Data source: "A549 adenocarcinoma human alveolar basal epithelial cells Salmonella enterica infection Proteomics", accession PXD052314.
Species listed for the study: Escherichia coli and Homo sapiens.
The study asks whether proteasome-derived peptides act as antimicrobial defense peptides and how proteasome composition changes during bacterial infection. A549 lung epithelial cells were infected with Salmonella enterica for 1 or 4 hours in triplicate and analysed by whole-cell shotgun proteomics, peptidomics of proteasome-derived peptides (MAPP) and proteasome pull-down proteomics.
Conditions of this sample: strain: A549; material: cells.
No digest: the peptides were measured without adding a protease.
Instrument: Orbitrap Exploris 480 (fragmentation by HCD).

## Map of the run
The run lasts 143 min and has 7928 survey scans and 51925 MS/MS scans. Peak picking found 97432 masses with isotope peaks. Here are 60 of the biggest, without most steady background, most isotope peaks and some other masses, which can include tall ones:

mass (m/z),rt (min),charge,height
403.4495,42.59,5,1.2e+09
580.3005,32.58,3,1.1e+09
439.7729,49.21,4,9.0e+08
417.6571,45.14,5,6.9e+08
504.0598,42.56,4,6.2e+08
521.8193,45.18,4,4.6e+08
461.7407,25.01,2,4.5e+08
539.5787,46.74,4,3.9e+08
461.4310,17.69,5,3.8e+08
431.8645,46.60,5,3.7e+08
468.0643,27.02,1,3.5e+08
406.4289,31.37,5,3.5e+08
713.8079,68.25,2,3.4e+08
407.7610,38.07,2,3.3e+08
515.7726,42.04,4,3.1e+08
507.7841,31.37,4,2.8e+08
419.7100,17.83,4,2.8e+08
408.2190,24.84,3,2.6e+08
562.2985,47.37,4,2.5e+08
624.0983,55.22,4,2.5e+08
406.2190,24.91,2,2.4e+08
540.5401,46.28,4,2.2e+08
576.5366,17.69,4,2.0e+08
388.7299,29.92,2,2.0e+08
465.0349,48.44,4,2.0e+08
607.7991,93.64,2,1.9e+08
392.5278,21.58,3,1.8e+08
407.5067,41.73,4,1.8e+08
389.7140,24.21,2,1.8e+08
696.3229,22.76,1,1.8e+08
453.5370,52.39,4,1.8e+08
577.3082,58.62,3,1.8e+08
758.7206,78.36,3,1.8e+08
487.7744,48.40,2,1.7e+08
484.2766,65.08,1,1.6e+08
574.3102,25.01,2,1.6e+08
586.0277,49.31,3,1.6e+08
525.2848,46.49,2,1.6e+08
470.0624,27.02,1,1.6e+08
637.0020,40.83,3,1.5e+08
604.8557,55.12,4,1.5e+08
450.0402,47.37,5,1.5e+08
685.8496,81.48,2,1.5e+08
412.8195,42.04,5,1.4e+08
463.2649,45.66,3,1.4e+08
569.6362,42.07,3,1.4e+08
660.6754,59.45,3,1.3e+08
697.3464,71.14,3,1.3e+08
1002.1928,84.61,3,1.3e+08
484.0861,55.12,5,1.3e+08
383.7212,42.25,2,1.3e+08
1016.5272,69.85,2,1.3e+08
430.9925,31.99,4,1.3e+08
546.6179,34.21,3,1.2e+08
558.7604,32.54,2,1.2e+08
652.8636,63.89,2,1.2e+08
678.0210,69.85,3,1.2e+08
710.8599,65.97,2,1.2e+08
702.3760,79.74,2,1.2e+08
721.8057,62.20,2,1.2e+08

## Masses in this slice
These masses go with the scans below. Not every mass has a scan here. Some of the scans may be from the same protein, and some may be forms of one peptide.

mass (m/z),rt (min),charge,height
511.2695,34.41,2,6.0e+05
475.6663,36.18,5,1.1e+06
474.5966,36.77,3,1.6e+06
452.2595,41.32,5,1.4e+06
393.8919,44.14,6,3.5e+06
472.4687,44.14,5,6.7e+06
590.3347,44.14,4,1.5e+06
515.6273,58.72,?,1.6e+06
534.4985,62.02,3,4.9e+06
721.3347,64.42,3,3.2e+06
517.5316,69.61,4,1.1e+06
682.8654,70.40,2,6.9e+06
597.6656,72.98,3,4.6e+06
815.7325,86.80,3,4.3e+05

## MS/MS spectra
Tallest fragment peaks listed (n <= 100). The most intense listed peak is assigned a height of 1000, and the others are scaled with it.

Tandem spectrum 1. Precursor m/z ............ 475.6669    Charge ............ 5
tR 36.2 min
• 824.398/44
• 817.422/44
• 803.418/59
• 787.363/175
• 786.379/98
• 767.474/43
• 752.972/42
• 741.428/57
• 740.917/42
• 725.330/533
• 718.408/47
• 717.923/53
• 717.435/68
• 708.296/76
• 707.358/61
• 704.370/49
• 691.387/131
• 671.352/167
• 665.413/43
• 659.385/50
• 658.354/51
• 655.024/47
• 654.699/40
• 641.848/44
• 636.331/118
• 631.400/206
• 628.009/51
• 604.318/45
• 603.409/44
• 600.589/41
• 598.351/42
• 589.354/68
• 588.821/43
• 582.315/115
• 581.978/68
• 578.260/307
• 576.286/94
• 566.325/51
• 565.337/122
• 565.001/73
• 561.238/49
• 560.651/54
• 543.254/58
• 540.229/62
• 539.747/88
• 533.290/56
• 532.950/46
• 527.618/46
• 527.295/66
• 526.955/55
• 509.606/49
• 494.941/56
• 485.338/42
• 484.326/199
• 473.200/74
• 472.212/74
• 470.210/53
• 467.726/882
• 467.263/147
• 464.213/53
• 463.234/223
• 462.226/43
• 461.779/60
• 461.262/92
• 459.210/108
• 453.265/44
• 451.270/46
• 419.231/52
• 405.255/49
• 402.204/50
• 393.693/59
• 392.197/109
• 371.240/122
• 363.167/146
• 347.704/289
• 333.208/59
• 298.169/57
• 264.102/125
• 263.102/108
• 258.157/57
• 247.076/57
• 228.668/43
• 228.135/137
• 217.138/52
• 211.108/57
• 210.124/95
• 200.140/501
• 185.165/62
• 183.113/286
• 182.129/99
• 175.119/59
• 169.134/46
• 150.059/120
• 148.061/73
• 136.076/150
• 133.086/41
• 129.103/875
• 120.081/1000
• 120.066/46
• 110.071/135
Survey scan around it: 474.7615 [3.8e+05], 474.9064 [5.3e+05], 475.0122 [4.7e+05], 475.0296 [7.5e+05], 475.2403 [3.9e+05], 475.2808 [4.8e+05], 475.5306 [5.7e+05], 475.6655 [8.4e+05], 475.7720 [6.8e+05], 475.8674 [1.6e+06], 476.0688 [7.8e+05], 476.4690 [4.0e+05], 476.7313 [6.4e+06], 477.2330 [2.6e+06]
Possible peptides:
  TRILFFNTPKKM[Oxidation]TDYAKKR [0.99]
From: 26S proteasome non-ATPase regulatory subunit 8 (PSMD8, P48556)
Assigned peaks: F immonium at 120.081, b_5 at 631.400, b_4 at 484.326, Y immonium at 136.076, y_11²⁺ at 691.387, b_3 at 371.240, y_14³⁺ M+1 at 582.315, y_11³⁺ at 461.262, y_14³⁺ at 581.978, y_5²⁺ at 333.208, y_1 at 175.119, b_2 at 258.157, y_12³⁺ at 494.941, y_13³⁺ M+1 at 533.290, y_11-CH4SO²⁺ at 659.385, y_13³⁺ at 532.950, y_5 at 665.413

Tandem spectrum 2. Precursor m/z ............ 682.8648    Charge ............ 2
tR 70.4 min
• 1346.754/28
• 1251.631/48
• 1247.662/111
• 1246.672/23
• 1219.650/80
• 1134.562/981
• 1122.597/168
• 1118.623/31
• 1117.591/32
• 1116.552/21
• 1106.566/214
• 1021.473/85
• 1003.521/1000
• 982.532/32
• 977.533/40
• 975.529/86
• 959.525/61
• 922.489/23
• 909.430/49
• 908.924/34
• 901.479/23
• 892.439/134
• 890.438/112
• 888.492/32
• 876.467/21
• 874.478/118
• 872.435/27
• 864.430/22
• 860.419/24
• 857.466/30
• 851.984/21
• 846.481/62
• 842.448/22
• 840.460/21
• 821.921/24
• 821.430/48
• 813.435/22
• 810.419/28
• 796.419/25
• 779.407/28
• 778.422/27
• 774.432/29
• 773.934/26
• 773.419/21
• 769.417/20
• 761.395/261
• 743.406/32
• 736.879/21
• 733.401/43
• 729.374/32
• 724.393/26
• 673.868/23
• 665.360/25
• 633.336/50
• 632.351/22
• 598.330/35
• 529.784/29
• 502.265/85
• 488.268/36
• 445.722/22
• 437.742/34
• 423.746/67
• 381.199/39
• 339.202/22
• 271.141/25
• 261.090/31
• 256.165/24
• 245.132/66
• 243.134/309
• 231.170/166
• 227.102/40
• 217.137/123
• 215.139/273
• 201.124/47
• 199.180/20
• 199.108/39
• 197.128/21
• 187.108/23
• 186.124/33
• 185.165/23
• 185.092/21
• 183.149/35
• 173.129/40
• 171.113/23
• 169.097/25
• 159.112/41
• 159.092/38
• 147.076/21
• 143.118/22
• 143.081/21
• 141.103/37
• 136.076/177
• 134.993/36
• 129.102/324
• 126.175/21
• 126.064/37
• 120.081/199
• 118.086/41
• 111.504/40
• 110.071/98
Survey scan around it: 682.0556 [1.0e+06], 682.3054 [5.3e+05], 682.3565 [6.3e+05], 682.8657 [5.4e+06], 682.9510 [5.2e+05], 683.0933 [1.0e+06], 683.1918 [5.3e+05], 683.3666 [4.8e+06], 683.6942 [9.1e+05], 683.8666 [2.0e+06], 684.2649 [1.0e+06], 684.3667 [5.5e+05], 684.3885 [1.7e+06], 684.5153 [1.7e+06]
Possible peptides:
  IEYARQLEMIV [0.99]
From: 26S proteasome non-ATPase regulatory subunit 8 (PSMD8, P48556)
Assigned peaks: b_8 at 1003.521, b_9 at 1134.562, b_2 at 243.134, a_2 at 215.139, b_6 at 761.395, a_9 at 1106.566, Y immonium at 136.076, y_9 at 1122.597, y_2 at 231.170, MI-CO internal at 217.137, b_7 at 874.478, a_8 at 975.529, b_8²⁺ at 502.265, MI internal at 245.132, a_7 at 846.481, b_5 at 633.336, y_10 at 1251.631, a_6 at 733.401, y_1 at 118.086, b_6²⁺ at 381.199, b_7²⁺ at 437.742, y_7 at 888.492, EM internal at 261.090, b_9-H2O at 1116.552

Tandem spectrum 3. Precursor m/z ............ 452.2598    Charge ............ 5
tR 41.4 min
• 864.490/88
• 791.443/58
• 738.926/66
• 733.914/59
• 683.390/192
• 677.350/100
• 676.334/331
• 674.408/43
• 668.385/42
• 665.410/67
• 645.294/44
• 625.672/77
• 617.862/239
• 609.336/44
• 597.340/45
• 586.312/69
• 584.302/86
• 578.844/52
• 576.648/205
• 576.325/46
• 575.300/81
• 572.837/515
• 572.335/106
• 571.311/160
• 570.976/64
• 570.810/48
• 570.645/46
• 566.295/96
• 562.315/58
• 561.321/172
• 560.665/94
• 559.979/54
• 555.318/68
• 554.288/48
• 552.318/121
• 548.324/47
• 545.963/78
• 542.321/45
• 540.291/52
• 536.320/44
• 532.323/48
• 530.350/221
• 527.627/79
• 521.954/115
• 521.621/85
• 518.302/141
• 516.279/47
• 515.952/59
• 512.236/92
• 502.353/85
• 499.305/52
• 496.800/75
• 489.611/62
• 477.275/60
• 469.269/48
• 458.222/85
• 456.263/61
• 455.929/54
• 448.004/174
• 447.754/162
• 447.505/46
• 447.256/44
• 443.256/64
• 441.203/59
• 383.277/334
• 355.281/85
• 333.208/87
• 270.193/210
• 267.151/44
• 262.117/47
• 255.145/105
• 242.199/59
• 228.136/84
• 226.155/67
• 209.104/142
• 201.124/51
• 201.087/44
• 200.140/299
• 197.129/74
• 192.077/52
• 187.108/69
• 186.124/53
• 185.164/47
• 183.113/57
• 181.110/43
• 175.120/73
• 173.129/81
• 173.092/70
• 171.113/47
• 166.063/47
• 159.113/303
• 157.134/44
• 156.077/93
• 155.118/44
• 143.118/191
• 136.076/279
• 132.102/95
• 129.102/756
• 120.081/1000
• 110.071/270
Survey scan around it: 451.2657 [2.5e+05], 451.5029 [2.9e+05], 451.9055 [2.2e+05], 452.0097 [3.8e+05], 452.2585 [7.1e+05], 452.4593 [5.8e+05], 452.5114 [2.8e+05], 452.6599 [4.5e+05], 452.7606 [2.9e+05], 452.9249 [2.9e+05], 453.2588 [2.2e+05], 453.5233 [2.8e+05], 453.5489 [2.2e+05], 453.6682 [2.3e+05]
Against scan 1, the neutral mass is about 117.04 Da lighter. Recurring here: that scan's y_1, y_5 and y_5²⁺. Shifted by that mass, divided by the ion's charge: that scan's y_12³⁺ to 455.929 (y_11³⁺ here).
Possible peptides:
  RILFFNTPKKMTDYAKKR [0.99]
From: 26S proteasome non-ATPase regulatory subunit 8 (PSMD8, P48556)
Assigned peaks: F immonium at 120.081, b_3 at 383.277, Y immonium at 136.076, b_4 at 530.350, b_2 at 270.193, y_14³⁺ at 576.648, y_11²⁺ at 683.390, y_5²⁺ at 333.208, y_4 at 502.353, a_3 at 355.281, y_13³⁺ at 527.627, y_15³⁺ at 625.672, y_1 at 175.120, y_5 at 665.410, y_12³⁺ at 489.611, y_11³⁺ M+1 at 456.263, a_2 at 242.199, y_12²⁺ at 733.914, y_11³⁺ at 455.929, y_9²⁺ at 570.810

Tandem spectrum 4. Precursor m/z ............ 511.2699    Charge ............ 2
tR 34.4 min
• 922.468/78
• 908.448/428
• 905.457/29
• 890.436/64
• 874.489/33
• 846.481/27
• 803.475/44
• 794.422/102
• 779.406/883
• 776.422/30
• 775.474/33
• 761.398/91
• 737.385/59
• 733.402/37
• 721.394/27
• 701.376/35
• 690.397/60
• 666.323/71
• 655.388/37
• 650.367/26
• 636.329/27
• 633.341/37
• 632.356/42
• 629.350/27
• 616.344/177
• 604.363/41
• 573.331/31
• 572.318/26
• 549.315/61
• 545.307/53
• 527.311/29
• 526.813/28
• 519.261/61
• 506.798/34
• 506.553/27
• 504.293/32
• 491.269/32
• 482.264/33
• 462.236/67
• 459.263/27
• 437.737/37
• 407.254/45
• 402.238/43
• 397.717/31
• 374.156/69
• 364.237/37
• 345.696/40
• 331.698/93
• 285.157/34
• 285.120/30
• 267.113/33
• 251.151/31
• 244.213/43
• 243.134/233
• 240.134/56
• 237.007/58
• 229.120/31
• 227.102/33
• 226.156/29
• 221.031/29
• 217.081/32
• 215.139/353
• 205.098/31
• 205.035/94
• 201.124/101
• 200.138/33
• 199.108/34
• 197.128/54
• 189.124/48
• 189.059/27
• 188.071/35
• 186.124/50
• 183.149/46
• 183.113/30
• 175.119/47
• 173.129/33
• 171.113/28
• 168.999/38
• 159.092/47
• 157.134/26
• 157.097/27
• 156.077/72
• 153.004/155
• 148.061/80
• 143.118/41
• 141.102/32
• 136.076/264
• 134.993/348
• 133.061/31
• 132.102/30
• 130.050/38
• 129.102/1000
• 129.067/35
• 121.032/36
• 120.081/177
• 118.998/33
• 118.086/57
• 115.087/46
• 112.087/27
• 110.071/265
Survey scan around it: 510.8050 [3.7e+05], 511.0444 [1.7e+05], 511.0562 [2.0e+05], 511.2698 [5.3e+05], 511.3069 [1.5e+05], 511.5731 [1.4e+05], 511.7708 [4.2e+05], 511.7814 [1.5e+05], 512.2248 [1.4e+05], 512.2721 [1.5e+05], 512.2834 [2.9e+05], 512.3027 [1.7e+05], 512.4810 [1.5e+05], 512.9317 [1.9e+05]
Compared with scan 2, this peptide measures about 343.19 Da lighter. Recurring here: scan 2's b_2, b_5, b_6 and b_7. Shifted by that mass: scan 2's y_7 to 545.307 (y_4 here), y_9 to 779.406 (y_6 here), y_10 to 908.448 (y_7 here).
Possible peptides:
  IEYARQLE [0.99]
From: 26S proteasome non-ATPase regulatory subunit 8 (PSMD8, P48556)
Assigned peaks: y_6 at 779.406, y_7 at 908.448, a_2 at 215.139, Y immonium at 136.076, b_2 at 243.134, y_5 at 616.344, b_6 at 761.398, y_1 at 148.061, y_7-H2O at 890.436, y_4 at 545.307, y_1-H2O at 130.050, a_6 at 733.402, b_5 at 633.341, b_7 at 874.489, R-NH3 immonium at 112.087, a_7 at 846.481

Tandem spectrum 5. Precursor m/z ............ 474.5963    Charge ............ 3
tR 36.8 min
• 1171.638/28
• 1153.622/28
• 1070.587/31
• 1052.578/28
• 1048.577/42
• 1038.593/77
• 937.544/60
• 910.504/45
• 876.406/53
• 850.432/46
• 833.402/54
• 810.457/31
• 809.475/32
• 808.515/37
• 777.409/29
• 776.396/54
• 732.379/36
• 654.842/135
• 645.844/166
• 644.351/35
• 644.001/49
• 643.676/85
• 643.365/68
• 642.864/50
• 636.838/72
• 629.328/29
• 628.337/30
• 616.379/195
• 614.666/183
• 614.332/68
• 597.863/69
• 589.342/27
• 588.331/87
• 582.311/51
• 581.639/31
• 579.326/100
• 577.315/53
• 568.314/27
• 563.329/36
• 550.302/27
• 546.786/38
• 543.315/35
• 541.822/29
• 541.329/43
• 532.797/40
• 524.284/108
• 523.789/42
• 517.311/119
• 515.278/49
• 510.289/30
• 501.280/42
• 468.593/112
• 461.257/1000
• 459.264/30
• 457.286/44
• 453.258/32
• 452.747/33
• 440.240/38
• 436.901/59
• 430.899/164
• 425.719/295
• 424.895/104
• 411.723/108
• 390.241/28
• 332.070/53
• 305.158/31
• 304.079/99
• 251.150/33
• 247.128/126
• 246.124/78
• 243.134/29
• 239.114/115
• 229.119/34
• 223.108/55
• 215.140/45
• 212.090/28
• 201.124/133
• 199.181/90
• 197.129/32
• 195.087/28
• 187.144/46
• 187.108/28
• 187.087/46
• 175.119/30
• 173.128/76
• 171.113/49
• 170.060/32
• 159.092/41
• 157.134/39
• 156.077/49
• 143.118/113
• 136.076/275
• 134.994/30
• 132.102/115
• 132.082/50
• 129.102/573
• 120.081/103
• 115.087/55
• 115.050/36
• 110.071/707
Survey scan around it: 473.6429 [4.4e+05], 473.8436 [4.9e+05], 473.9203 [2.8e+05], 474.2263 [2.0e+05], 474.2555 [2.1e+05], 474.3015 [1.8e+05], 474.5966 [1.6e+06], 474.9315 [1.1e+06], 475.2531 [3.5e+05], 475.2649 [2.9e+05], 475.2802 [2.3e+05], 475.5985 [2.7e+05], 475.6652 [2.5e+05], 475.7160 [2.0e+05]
Possible peptides:
  HTELERLPAKDI [0.98]
From: 26S proteasome non-ATPase regulatory subunit 8 (PSMD8, P48556)
Assigned peaks: H immonium at 110.071, b_11²⁺ at 645.844, y_2 at 247.128, y_1 at 132.102, b_2 at 239.114, prec-H2O³⁺ at 468.593, b_9²⁺ at 524.284, b_10-H2O²⁺ at 579.326, b_10²⁺ at 588.331, b_11-H2O²⁺ at 636.838, y_11²⁺ M+1 at 643.365, y_11²⁺ at 642.864, b_9-H2O²⁺ at 515.278, b_7²⁺ at 440.240, y_5 at 543.315, y_2-H2O at 229.119

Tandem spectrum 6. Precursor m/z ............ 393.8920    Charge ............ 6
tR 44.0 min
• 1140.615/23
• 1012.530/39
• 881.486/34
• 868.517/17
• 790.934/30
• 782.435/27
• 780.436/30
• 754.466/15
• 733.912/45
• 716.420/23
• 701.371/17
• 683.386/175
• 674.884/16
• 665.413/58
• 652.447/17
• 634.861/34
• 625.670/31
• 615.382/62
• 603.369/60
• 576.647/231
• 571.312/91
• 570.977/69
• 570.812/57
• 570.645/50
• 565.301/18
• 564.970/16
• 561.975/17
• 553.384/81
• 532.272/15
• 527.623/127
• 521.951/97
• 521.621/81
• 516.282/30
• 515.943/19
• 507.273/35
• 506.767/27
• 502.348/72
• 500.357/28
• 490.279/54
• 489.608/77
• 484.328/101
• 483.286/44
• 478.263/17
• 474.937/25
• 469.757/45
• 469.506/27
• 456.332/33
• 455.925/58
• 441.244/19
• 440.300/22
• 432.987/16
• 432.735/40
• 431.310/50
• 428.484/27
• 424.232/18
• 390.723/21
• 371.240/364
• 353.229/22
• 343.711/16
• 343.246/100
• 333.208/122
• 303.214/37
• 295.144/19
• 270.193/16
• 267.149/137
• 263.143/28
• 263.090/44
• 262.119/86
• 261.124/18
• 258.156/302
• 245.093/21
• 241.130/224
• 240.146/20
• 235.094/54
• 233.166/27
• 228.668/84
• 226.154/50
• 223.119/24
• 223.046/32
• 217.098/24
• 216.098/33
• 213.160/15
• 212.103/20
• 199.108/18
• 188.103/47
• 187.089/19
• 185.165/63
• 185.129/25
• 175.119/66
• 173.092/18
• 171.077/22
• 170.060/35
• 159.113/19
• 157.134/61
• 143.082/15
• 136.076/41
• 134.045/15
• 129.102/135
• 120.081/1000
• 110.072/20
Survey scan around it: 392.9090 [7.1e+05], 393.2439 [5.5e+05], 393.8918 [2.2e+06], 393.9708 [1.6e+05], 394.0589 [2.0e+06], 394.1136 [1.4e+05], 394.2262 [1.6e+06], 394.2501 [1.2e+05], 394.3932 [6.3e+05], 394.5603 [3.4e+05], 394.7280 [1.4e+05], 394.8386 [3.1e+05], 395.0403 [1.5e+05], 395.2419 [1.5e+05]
Relative to scan 1, the neutral mass is about 15.99 Da lighter. The peaks in common include scan 1's b_2, b_3, b_4, y_1, y_5 and y_5²⁺. Shifted by that mass, divided by the ion's charge: that scan's y_11²⁺ to 683.386, y_11³⁺ to 455.925, y_12³⁺ to 489.608, y_13³⁺ to 527.623, y_14³⁺ to 576.647.
Possible peptides:
  TRILFFNTPKKMTDYAKKR [0.99]
From: 26S proteasome non-ATPase regulatory subunit 8 (PSMD8, P48556)
Assigned peaks: F immonium at 120.081, b_3 at 371.240, b_2 at 258.156, y_14³⁺ at 576.647, b_2-NH3 at 241.130, y_11²⁺ at 683.386, FF-CO internal at 267.149, y_13³⁺ at 527.623, y_5²⁺ at 333.208, b_4 at 484.328, a_3 at 343.246, FN internal at 262.119, y_12³⁺ at 489.608, y_4 at 502.348, y_1 at 175.119, y_5 at 665.413, y_11³⁺ at 455.925, y_9²⁺ at 570.812, PK internal at 226.154, y_3 at 431.310, NT-CO internal at 188.103, y_12²⁺ at 733.912, Y immonium at 136.076, y_7-NH3²⁺ at 432.735, y_8 at 1012.530, y_2 at 303.214, y_7 at 881.486, y_10²⁺ at 634.861, NT internal at 216.098, a_4 at 456.332, y_15³⁺ at 625.670, y_6 at 780.436, y_13²⁺ at 790.934, y_8²⁺ at 506.767, y_9 at 1140.615, b_3-H2O at 353.229, y_6²⁺ at 390.723, b_2-H2O at 240.146, FF internal at 295.144, y_7²⁺ at 441.244, TP internal at 199.108, PKKMTD internal at 701.371, RI internal at 270.193

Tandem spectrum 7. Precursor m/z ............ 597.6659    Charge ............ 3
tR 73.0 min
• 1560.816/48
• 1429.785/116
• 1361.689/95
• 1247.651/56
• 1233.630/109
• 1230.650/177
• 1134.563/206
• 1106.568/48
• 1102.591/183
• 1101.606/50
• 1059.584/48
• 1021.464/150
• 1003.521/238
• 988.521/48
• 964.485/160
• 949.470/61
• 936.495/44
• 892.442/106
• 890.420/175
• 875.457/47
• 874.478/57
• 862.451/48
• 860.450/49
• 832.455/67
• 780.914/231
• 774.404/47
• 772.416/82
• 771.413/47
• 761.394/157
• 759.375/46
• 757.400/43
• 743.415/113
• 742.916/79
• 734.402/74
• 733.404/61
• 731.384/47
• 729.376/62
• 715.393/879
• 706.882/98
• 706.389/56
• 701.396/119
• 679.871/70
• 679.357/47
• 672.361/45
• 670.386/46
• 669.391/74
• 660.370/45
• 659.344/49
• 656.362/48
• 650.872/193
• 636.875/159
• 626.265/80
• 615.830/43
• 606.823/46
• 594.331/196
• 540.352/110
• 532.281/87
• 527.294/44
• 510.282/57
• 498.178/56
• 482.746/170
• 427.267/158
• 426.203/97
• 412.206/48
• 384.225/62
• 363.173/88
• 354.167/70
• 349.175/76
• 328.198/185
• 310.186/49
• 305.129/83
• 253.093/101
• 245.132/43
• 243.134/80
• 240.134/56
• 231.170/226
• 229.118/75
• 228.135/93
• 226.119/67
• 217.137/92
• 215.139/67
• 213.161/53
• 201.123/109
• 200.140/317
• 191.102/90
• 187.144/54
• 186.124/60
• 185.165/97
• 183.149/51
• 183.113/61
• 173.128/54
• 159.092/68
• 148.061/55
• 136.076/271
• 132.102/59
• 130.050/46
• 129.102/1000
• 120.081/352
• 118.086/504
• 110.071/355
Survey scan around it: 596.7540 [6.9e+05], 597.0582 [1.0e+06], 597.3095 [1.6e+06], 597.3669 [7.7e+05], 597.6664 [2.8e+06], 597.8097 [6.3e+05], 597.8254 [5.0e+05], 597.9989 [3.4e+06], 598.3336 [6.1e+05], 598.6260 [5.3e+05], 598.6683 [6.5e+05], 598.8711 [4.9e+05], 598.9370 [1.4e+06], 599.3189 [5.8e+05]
Compared with scan 2, the neutral mass is about 426.26 Da heavier. The peaks in common include scan 2's y_1 and y_2. Moved by the same mass, divided by the ion's charge: scan 2's b_2 to 669.391 (b_6 here), b_6²⁺ to 594.331 (b_10²⁺ here), b_7²⁺ to 650.872 (b_11²⁺ here), b_8 to 1429.785 (b_12 here), b_8²⁺ to 715.393 (b_12²⁺ here).
Possible peptides:
  AKQVIEYARQLEMIV [0.99]
From: 26S proteasome non-ATPase regulatory subunit 8 (PSMD8, P48556)
Assigned peaks: b_12²⁺ at 715.393, y_1 at 118.086, b_2 at 200.140, Y immonium at 136.076, b_13²⁺ at 780.914, y_2 at 231.170, b_10²⁺ at 594.331, b_11²⁺ at 650.872, b_3 at 328.198, b_4 at 427.267, b_12 at 1429.785, b_5 at 540.352, y_10-H2O at 1233.630, b_12-NH3²⁺ at 706.882, b_6 at 669.391, b_7 at 832.455, b_2-NH3 at 183.113, b_12-H2O²⁺ at 706.389, y_2-H2O at 213.161, b_3-H2O at 310.186, b_13 at 1560.816, RQLE internal at 527.294

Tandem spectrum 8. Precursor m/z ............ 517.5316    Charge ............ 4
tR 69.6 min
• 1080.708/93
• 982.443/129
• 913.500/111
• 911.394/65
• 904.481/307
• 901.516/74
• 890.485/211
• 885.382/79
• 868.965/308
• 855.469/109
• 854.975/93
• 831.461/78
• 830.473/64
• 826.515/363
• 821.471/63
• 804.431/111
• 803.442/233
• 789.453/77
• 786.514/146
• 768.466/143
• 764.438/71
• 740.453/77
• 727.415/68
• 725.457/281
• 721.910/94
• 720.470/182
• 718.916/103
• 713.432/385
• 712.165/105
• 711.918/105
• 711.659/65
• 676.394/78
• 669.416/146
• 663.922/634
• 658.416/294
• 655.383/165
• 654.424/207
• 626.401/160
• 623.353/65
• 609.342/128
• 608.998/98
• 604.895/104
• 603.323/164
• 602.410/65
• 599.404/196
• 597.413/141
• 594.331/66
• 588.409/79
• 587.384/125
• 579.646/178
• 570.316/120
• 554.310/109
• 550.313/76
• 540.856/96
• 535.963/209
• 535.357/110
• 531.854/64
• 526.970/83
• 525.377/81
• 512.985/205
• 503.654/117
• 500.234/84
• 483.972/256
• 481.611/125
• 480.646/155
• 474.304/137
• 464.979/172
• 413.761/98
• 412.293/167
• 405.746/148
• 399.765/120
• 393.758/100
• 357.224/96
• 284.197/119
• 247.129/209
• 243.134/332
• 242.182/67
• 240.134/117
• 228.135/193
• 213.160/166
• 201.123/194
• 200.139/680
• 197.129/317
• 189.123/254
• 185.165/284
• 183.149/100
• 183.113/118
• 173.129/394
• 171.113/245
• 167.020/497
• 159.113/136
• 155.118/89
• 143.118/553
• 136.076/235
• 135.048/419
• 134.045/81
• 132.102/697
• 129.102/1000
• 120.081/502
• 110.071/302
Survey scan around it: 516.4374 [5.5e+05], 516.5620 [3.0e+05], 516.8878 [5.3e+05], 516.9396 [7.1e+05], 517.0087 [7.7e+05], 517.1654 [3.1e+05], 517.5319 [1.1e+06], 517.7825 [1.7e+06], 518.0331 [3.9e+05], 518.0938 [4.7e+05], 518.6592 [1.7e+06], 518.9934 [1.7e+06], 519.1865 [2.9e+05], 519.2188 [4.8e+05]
Possible peptides:
  SILRKDIPSFERYMAQL [0.99]
From: 26S proteasome non-ATPase regulatory subunit 8 (PSMD8, P48556)
Assigned peaks: y_1 at 132.102, b_5³⁺ at 200.139, F immonium at 120.081, a_2 at 173.129, b_6 at 713.432, b_7 at 826.515, y_2-NH3 at 243.134, b_14²⁺ at 868.965, b_15²⁺ at 904.481, Y immonium at 136.076, b_13²⁺ at 803.442, b_13³⁺ at 535.963, b_2 at 201.123, b_14³⁺ at 579.646, b_15³⁺ at 603.323, b_12³⁺ at 481.611, b_2-H2O at 183.113, b_7²⁺ at 413.761, b_6²⁺ at 357.224, b_12²⁺ at 721.910

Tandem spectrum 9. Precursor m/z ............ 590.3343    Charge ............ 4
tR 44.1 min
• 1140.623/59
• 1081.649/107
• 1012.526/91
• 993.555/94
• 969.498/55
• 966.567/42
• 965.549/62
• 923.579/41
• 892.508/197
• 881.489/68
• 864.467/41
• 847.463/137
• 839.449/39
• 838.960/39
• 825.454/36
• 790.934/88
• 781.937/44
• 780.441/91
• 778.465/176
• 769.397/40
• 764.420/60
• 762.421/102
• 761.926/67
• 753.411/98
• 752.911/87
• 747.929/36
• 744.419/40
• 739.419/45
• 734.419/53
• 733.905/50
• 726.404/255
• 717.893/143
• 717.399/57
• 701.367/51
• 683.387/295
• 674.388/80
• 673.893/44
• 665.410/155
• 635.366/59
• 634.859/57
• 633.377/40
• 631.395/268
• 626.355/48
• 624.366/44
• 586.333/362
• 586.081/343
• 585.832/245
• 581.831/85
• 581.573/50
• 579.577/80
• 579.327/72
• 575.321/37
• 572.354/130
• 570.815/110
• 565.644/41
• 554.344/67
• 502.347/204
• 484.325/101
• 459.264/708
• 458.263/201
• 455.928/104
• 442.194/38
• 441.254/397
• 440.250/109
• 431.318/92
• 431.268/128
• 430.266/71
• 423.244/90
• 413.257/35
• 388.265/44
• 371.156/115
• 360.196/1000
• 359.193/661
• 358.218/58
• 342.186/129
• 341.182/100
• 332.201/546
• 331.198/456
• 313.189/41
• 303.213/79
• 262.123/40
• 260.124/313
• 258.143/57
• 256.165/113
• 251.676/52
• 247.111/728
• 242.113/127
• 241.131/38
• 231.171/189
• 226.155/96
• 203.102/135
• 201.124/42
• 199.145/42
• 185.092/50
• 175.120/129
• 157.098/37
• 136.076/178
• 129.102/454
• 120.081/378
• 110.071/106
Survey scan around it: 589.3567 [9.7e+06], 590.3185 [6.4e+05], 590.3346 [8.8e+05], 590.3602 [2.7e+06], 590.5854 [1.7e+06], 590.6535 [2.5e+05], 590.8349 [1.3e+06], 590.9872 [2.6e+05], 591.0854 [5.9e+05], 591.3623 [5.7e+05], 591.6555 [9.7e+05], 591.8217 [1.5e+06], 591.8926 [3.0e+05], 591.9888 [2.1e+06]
Same neutral mass as scan 6, at another charge and at about the same time. Recurring here: scan 6's y_8, y_9, y_9²⁺, y_10²⁺, y_11²⁺, y_11³⁺, y_12²⁺ and y_13²⁺.
Possible peptides:
  TRILFFNTPKKMTDYAKKR [0.99]
From: 26S proteasome non-ATPase regulatory subunit 8 (PSMD8, P48556)
Assigned peaks: y_7²⁺ at 441.254, F immonium at 120.081, prec-NH3⁴⁺ M+1 at 586.333, prec-NH3⁴⁺ at 586.081, y_11²⁺ at 683.387, b_5 at 631.395, prec-H2O⁴⁺ at 585.832, y_4 at 502.347, b_7 at 892.508, Y immonium at 136.076, b_6 at 778.465, y_5 at 665.410, b_14²⁺ at 847.463, y_1 at 175.120, y_9²⁺ at 570.815, y_11³⁺ at 455.928, y_6-H2O at 762.421, b_4 at 484.325, b_8 at 993.555, y_6 at 780.441, y_8 at 1012.526, y_13²⁺ at 790.934, y_11-H2O²⁺ at 674.388, y_2 at 303.213, y_7 at 881.489, y_10²⁺ M+1 at 635.366, y_9 at 1140.623, y_10²⁺ at 634.859, y_4²⁺ at 251.676, PKKMTD internal at 701.367, y_12²⁺ at 733.905, y_10-NH3²⁺ at 626.355, b_12²⁺ at 739.419, y_13-H2O²⁺ at 781.937, b_11²⁺ at 673.893, y_14²⁺ at 864.467, b_14-NH3²⁺ at 838.960, b_2-NH3 at 241.131

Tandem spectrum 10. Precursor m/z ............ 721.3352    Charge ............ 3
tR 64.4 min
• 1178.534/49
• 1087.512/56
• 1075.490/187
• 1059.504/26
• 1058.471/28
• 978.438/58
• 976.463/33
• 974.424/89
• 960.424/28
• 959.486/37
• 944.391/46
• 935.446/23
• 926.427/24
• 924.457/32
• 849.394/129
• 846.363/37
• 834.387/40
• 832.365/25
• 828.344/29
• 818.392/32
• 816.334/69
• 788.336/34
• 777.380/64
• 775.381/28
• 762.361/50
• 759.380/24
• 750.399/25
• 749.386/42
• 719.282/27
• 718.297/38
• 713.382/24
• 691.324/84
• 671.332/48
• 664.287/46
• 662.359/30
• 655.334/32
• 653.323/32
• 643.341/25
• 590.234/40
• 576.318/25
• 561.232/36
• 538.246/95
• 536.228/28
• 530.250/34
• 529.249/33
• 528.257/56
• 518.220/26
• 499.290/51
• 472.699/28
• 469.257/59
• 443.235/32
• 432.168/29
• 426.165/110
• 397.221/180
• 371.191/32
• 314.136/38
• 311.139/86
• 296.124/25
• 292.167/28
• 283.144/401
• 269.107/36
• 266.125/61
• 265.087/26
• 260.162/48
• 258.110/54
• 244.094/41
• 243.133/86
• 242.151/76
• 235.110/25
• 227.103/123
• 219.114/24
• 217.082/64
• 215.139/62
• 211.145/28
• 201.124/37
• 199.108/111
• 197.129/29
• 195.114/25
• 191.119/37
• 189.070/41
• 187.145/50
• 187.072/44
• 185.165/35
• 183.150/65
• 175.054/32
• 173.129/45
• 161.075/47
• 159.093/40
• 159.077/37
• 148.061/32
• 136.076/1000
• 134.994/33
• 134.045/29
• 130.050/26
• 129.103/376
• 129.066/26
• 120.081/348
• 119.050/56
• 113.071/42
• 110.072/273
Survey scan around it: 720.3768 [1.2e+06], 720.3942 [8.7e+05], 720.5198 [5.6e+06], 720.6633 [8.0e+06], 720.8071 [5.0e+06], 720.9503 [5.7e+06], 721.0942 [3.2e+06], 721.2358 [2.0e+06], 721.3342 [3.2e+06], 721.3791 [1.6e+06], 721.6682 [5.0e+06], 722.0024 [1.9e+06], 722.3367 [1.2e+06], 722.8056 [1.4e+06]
Possible peptides:
  YFDYKEQLPESAYMHQL [0.99]
From: 26S proteasome non-ATPase regulatory subunit 8 (PSMD8, P48556)
Assigned peaks: Y immonium at 136.076, a_2 at 283.144, F immonium at 120.081, H immonium at 110.072, y_9 at 1075.490, y_3 at 397.221, y_7 at 849.394, PE internal at 227.103, PE-CO internal at 199.108, b_3 at 426.165, y_9²⁺ at 538.246, b_7 at 974.424, y_2-NH3 at 243.133, b_2 at 311.139, y_5 at 691.324, y_2-H2O at 242.151, LP-CO internal at 183.150, ES internal at 217.082, HQ internal at 266.125, y_8 at 978.438, y_4 at 528.257, b_8 at 1087.512, EQ internal at 258.110, KEQL internal at 499.290, y_6 at 762.361, y_2 at 260.162, PES internal at 314.136, SA internal at 159.077, b_6 at 846.363, MH internal at 269.107, y_9-H2O²⁺ at 529.249, EQL internal at 371.191, YMH internal at 432.168, y_9-NH3 at 1058.471, YK internal at 292.167, y_8-H2O at 960.424, LP internal at 211.145, AY internal at 235.110, y_7-NH3 at 832.365, PES-H2O internal at 296.124, y_15²⁺ at 926.427

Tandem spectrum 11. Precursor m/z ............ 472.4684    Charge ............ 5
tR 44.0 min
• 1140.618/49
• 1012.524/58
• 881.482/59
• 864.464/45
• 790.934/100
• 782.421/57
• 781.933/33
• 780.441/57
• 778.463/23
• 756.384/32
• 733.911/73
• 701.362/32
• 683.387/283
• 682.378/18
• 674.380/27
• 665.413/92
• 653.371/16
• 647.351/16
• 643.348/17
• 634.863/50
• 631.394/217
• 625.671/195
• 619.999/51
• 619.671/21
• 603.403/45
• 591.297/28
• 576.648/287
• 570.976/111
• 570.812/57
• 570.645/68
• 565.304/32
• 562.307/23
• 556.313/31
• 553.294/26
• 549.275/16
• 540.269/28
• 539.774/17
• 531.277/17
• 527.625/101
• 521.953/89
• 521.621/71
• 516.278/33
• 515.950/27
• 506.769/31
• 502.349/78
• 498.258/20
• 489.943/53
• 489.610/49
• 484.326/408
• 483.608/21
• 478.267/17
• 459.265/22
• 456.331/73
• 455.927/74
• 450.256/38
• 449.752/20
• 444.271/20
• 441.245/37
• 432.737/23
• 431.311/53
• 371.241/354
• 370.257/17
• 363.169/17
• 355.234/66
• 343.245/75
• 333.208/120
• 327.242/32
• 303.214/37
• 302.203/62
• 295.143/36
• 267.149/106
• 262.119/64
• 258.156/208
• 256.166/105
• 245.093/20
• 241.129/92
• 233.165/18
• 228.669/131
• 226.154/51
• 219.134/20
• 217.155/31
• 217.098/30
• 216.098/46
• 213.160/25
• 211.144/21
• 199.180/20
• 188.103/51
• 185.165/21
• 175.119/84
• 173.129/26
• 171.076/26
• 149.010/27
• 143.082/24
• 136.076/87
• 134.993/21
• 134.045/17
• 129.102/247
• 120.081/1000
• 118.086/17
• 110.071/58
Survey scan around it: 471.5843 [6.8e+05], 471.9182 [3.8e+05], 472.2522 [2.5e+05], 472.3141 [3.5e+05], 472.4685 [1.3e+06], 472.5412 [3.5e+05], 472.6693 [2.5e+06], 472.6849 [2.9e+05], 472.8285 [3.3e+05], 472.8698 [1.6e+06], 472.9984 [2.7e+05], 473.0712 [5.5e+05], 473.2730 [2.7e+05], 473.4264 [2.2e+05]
Same neutral mass as scan 9, at another charge and at about the same time. Recurring here: scan 9's y_9, y_9²⁺, y_10²⁺, y_11²⁺, y_11³⁺, y_12²⁺, y_13²⁺ and y_14²⁺.
Possible peptides:
  TRILFFNTPKKMTDYAKKR [0.99]
From: 26S proteasome non-ATPase regulatory subunit 8 (PSMD8, P48556)
Assigned peaks: F immonium at 120.081, b_4 at 484.326, b_3 at 371.241, y_14³⁺ at 576.648, y_11²⁺ at 683.387, b_5 at 631.394, b_2 at 258.156, y_15³⁺ at 625.671, y_5²⁺ at 333.208, FF-CO internal at 267.149, y_13³⁺ at 527.625, y_13²⁺ at 790.934, y_5 at 665.413, b_2-NH3 at 241.129, Y immonium at 136.076, y_1 at 175.119, y_4 at 502.349, a_3 at 343.245, y_11³⁺ at 455.927, a_4 at 456.331, y_12²⁺ at 733.911, FN internal at 262.119, y_7 at 881.482, y_8 at 1012.524, y_6 at 780.441, y_9²⁺ at 570.812, y_13-NH3²⁺ at 782.421, y_12³⁺ M+1 at 489.943, y_3 at 431.311, NT-CO internal at 188.103, PK internal at 226.154, y_10²⁺ at 634.863, y_12³⁺ at 489.610, y_9 at 1140.618, NT internal at 216.098, y_14²⁺ at 864.464, a_5 at 603.403, y_7²⁺ at 441.245, y_2 at 303.214, FF internal at 295.143, y_13-H2O²⁺ at 781.933, b_14³⁺ at 565.304, PKKMTD internal at 701.362, y_8²⁺ at 506.769, y_11-H2O²⁺ at 674.380, y_9-NH3²⁺ at 562.307, b_6 at 778.463, y_7-NH3²⁺ at 432.737, b_15³⁺ at 619.671, y_8-NH3²⁺ at 498.258, FNT internal at 363.169, b_16³⁺ at 643.348

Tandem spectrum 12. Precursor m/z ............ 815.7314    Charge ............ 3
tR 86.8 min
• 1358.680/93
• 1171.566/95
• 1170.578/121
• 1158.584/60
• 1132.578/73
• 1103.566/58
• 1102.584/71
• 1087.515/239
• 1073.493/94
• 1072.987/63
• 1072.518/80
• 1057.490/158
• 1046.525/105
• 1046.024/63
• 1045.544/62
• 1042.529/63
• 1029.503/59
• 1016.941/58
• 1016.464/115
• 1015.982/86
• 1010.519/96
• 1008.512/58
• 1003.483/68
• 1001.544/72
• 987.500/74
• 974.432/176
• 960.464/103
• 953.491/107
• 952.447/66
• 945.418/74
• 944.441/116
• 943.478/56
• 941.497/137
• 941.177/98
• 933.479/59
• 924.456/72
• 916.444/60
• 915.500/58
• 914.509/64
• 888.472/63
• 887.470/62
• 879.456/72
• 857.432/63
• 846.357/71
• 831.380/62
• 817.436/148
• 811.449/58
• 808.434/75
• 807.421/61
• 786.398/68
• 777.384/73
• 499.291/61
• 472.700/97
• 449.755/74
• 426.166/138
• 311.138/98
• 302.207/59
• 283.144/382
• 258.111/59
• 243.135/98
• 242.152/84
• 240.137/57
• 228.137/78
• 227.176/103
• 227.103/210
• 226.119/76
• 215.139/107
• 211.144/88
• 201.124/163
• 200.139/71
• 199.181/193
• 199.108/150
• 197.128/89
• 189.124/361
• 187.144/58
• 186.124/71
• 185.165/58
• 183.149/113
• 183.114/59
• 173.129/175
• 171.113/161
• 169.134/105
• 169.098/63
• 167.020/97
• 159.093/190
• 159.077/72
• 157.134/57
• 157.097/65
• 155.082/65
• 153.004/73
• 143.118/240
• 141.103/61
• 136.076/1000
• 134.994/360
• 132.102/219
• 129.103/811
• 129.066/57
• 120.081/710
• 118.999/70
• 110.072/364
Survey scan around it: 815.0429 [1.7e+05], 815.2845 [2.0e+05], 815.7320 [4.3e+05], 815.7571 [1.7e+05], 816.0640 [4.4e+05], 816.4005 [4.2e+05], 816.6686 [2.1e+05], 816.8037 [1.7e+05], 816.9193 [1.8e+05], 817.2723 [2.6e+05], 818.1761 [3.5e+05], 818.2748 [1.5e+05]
Relative to scan 10, the neutral mass is about 283.19 Da heavier. Recurring here: that scan's b_2, b_3, b_6, b_7 and b_8. Shifted by that mass: that scan's y_4 to 811.449 (y_7 here), y_6 to 1045.544 (y_9 here), y_7 to 1132.578 (y_10 here), y_9 to 1358.680 (y_12 here).
Possible peptides:
  YFDYKEQLPESAYMHQLLGL [0.99]
From: 26S proteasome non-ATPase regulatory subunit 8 (PSMD8, P48556)
Assigned peaks: Y immonium at 136.076, F immonium at 120.081, a_2 at 283.144, H immonium at 110.072, y_2 at 189.124, b_8 at 1087.515, y_1 at 132.102, b_7 at 974.432, y_2-H2O at 171.113, b_3 at 426.166, b_2 at 311.138, y_17²⁺ at 1010.519, y_12 at 1358.680, y_10 at 1132.578, b_6 at 846.357, y_9 at 1045.544, KEQL internal at 499.291, y_3 at 302.207, y_7 at 811.449

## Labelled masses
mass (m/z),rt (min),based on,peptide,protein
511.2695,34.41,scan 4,IEYARQLE,PSMD8
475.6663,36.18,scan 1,TRILFFNTPKKM[Oxidation]TDYAKKR,PSMD8
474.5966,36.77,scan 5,HTELERLPAKDI,PSMD8
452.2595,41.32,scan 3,RILFFNTPKKMTDYAKKR,PSMD8
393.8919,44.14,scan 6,TRILFFNTPKKMTDYAKKR,PSMD8
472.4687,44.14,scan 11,TRILFFNTPKKMTDYAKKR,PSMD8
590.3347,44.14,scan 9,TRILFFNTPKKMTDYAKKR,PSMD8
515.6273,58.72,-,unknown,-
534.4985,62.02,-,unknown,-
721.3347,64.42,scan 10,YFDYKEQLPESAYMHQL,PSMD8
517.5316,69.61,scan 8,SILRKDIPSFERYMAQL,PSMD8
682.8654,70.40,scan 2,IEYARQLEMIV,PSMD8
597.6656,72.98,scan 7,AKQVIEYARQLEMIV,PSMD8
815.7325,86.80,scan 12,YFDYKEQLPESAYMHQLLGL,PSMD8

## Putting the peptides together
- Scans 1, 2, 3, 4, 5, 6, 7, 8, 9, 10, 11 and 12: 9 peptides of 26S proteasome non-ATPase regulatory subunit 8 (PSMD8, P48556). These scans cover residues 155-171, 175-194, 209-220, 288-306 and 336-350 of its 350 residues.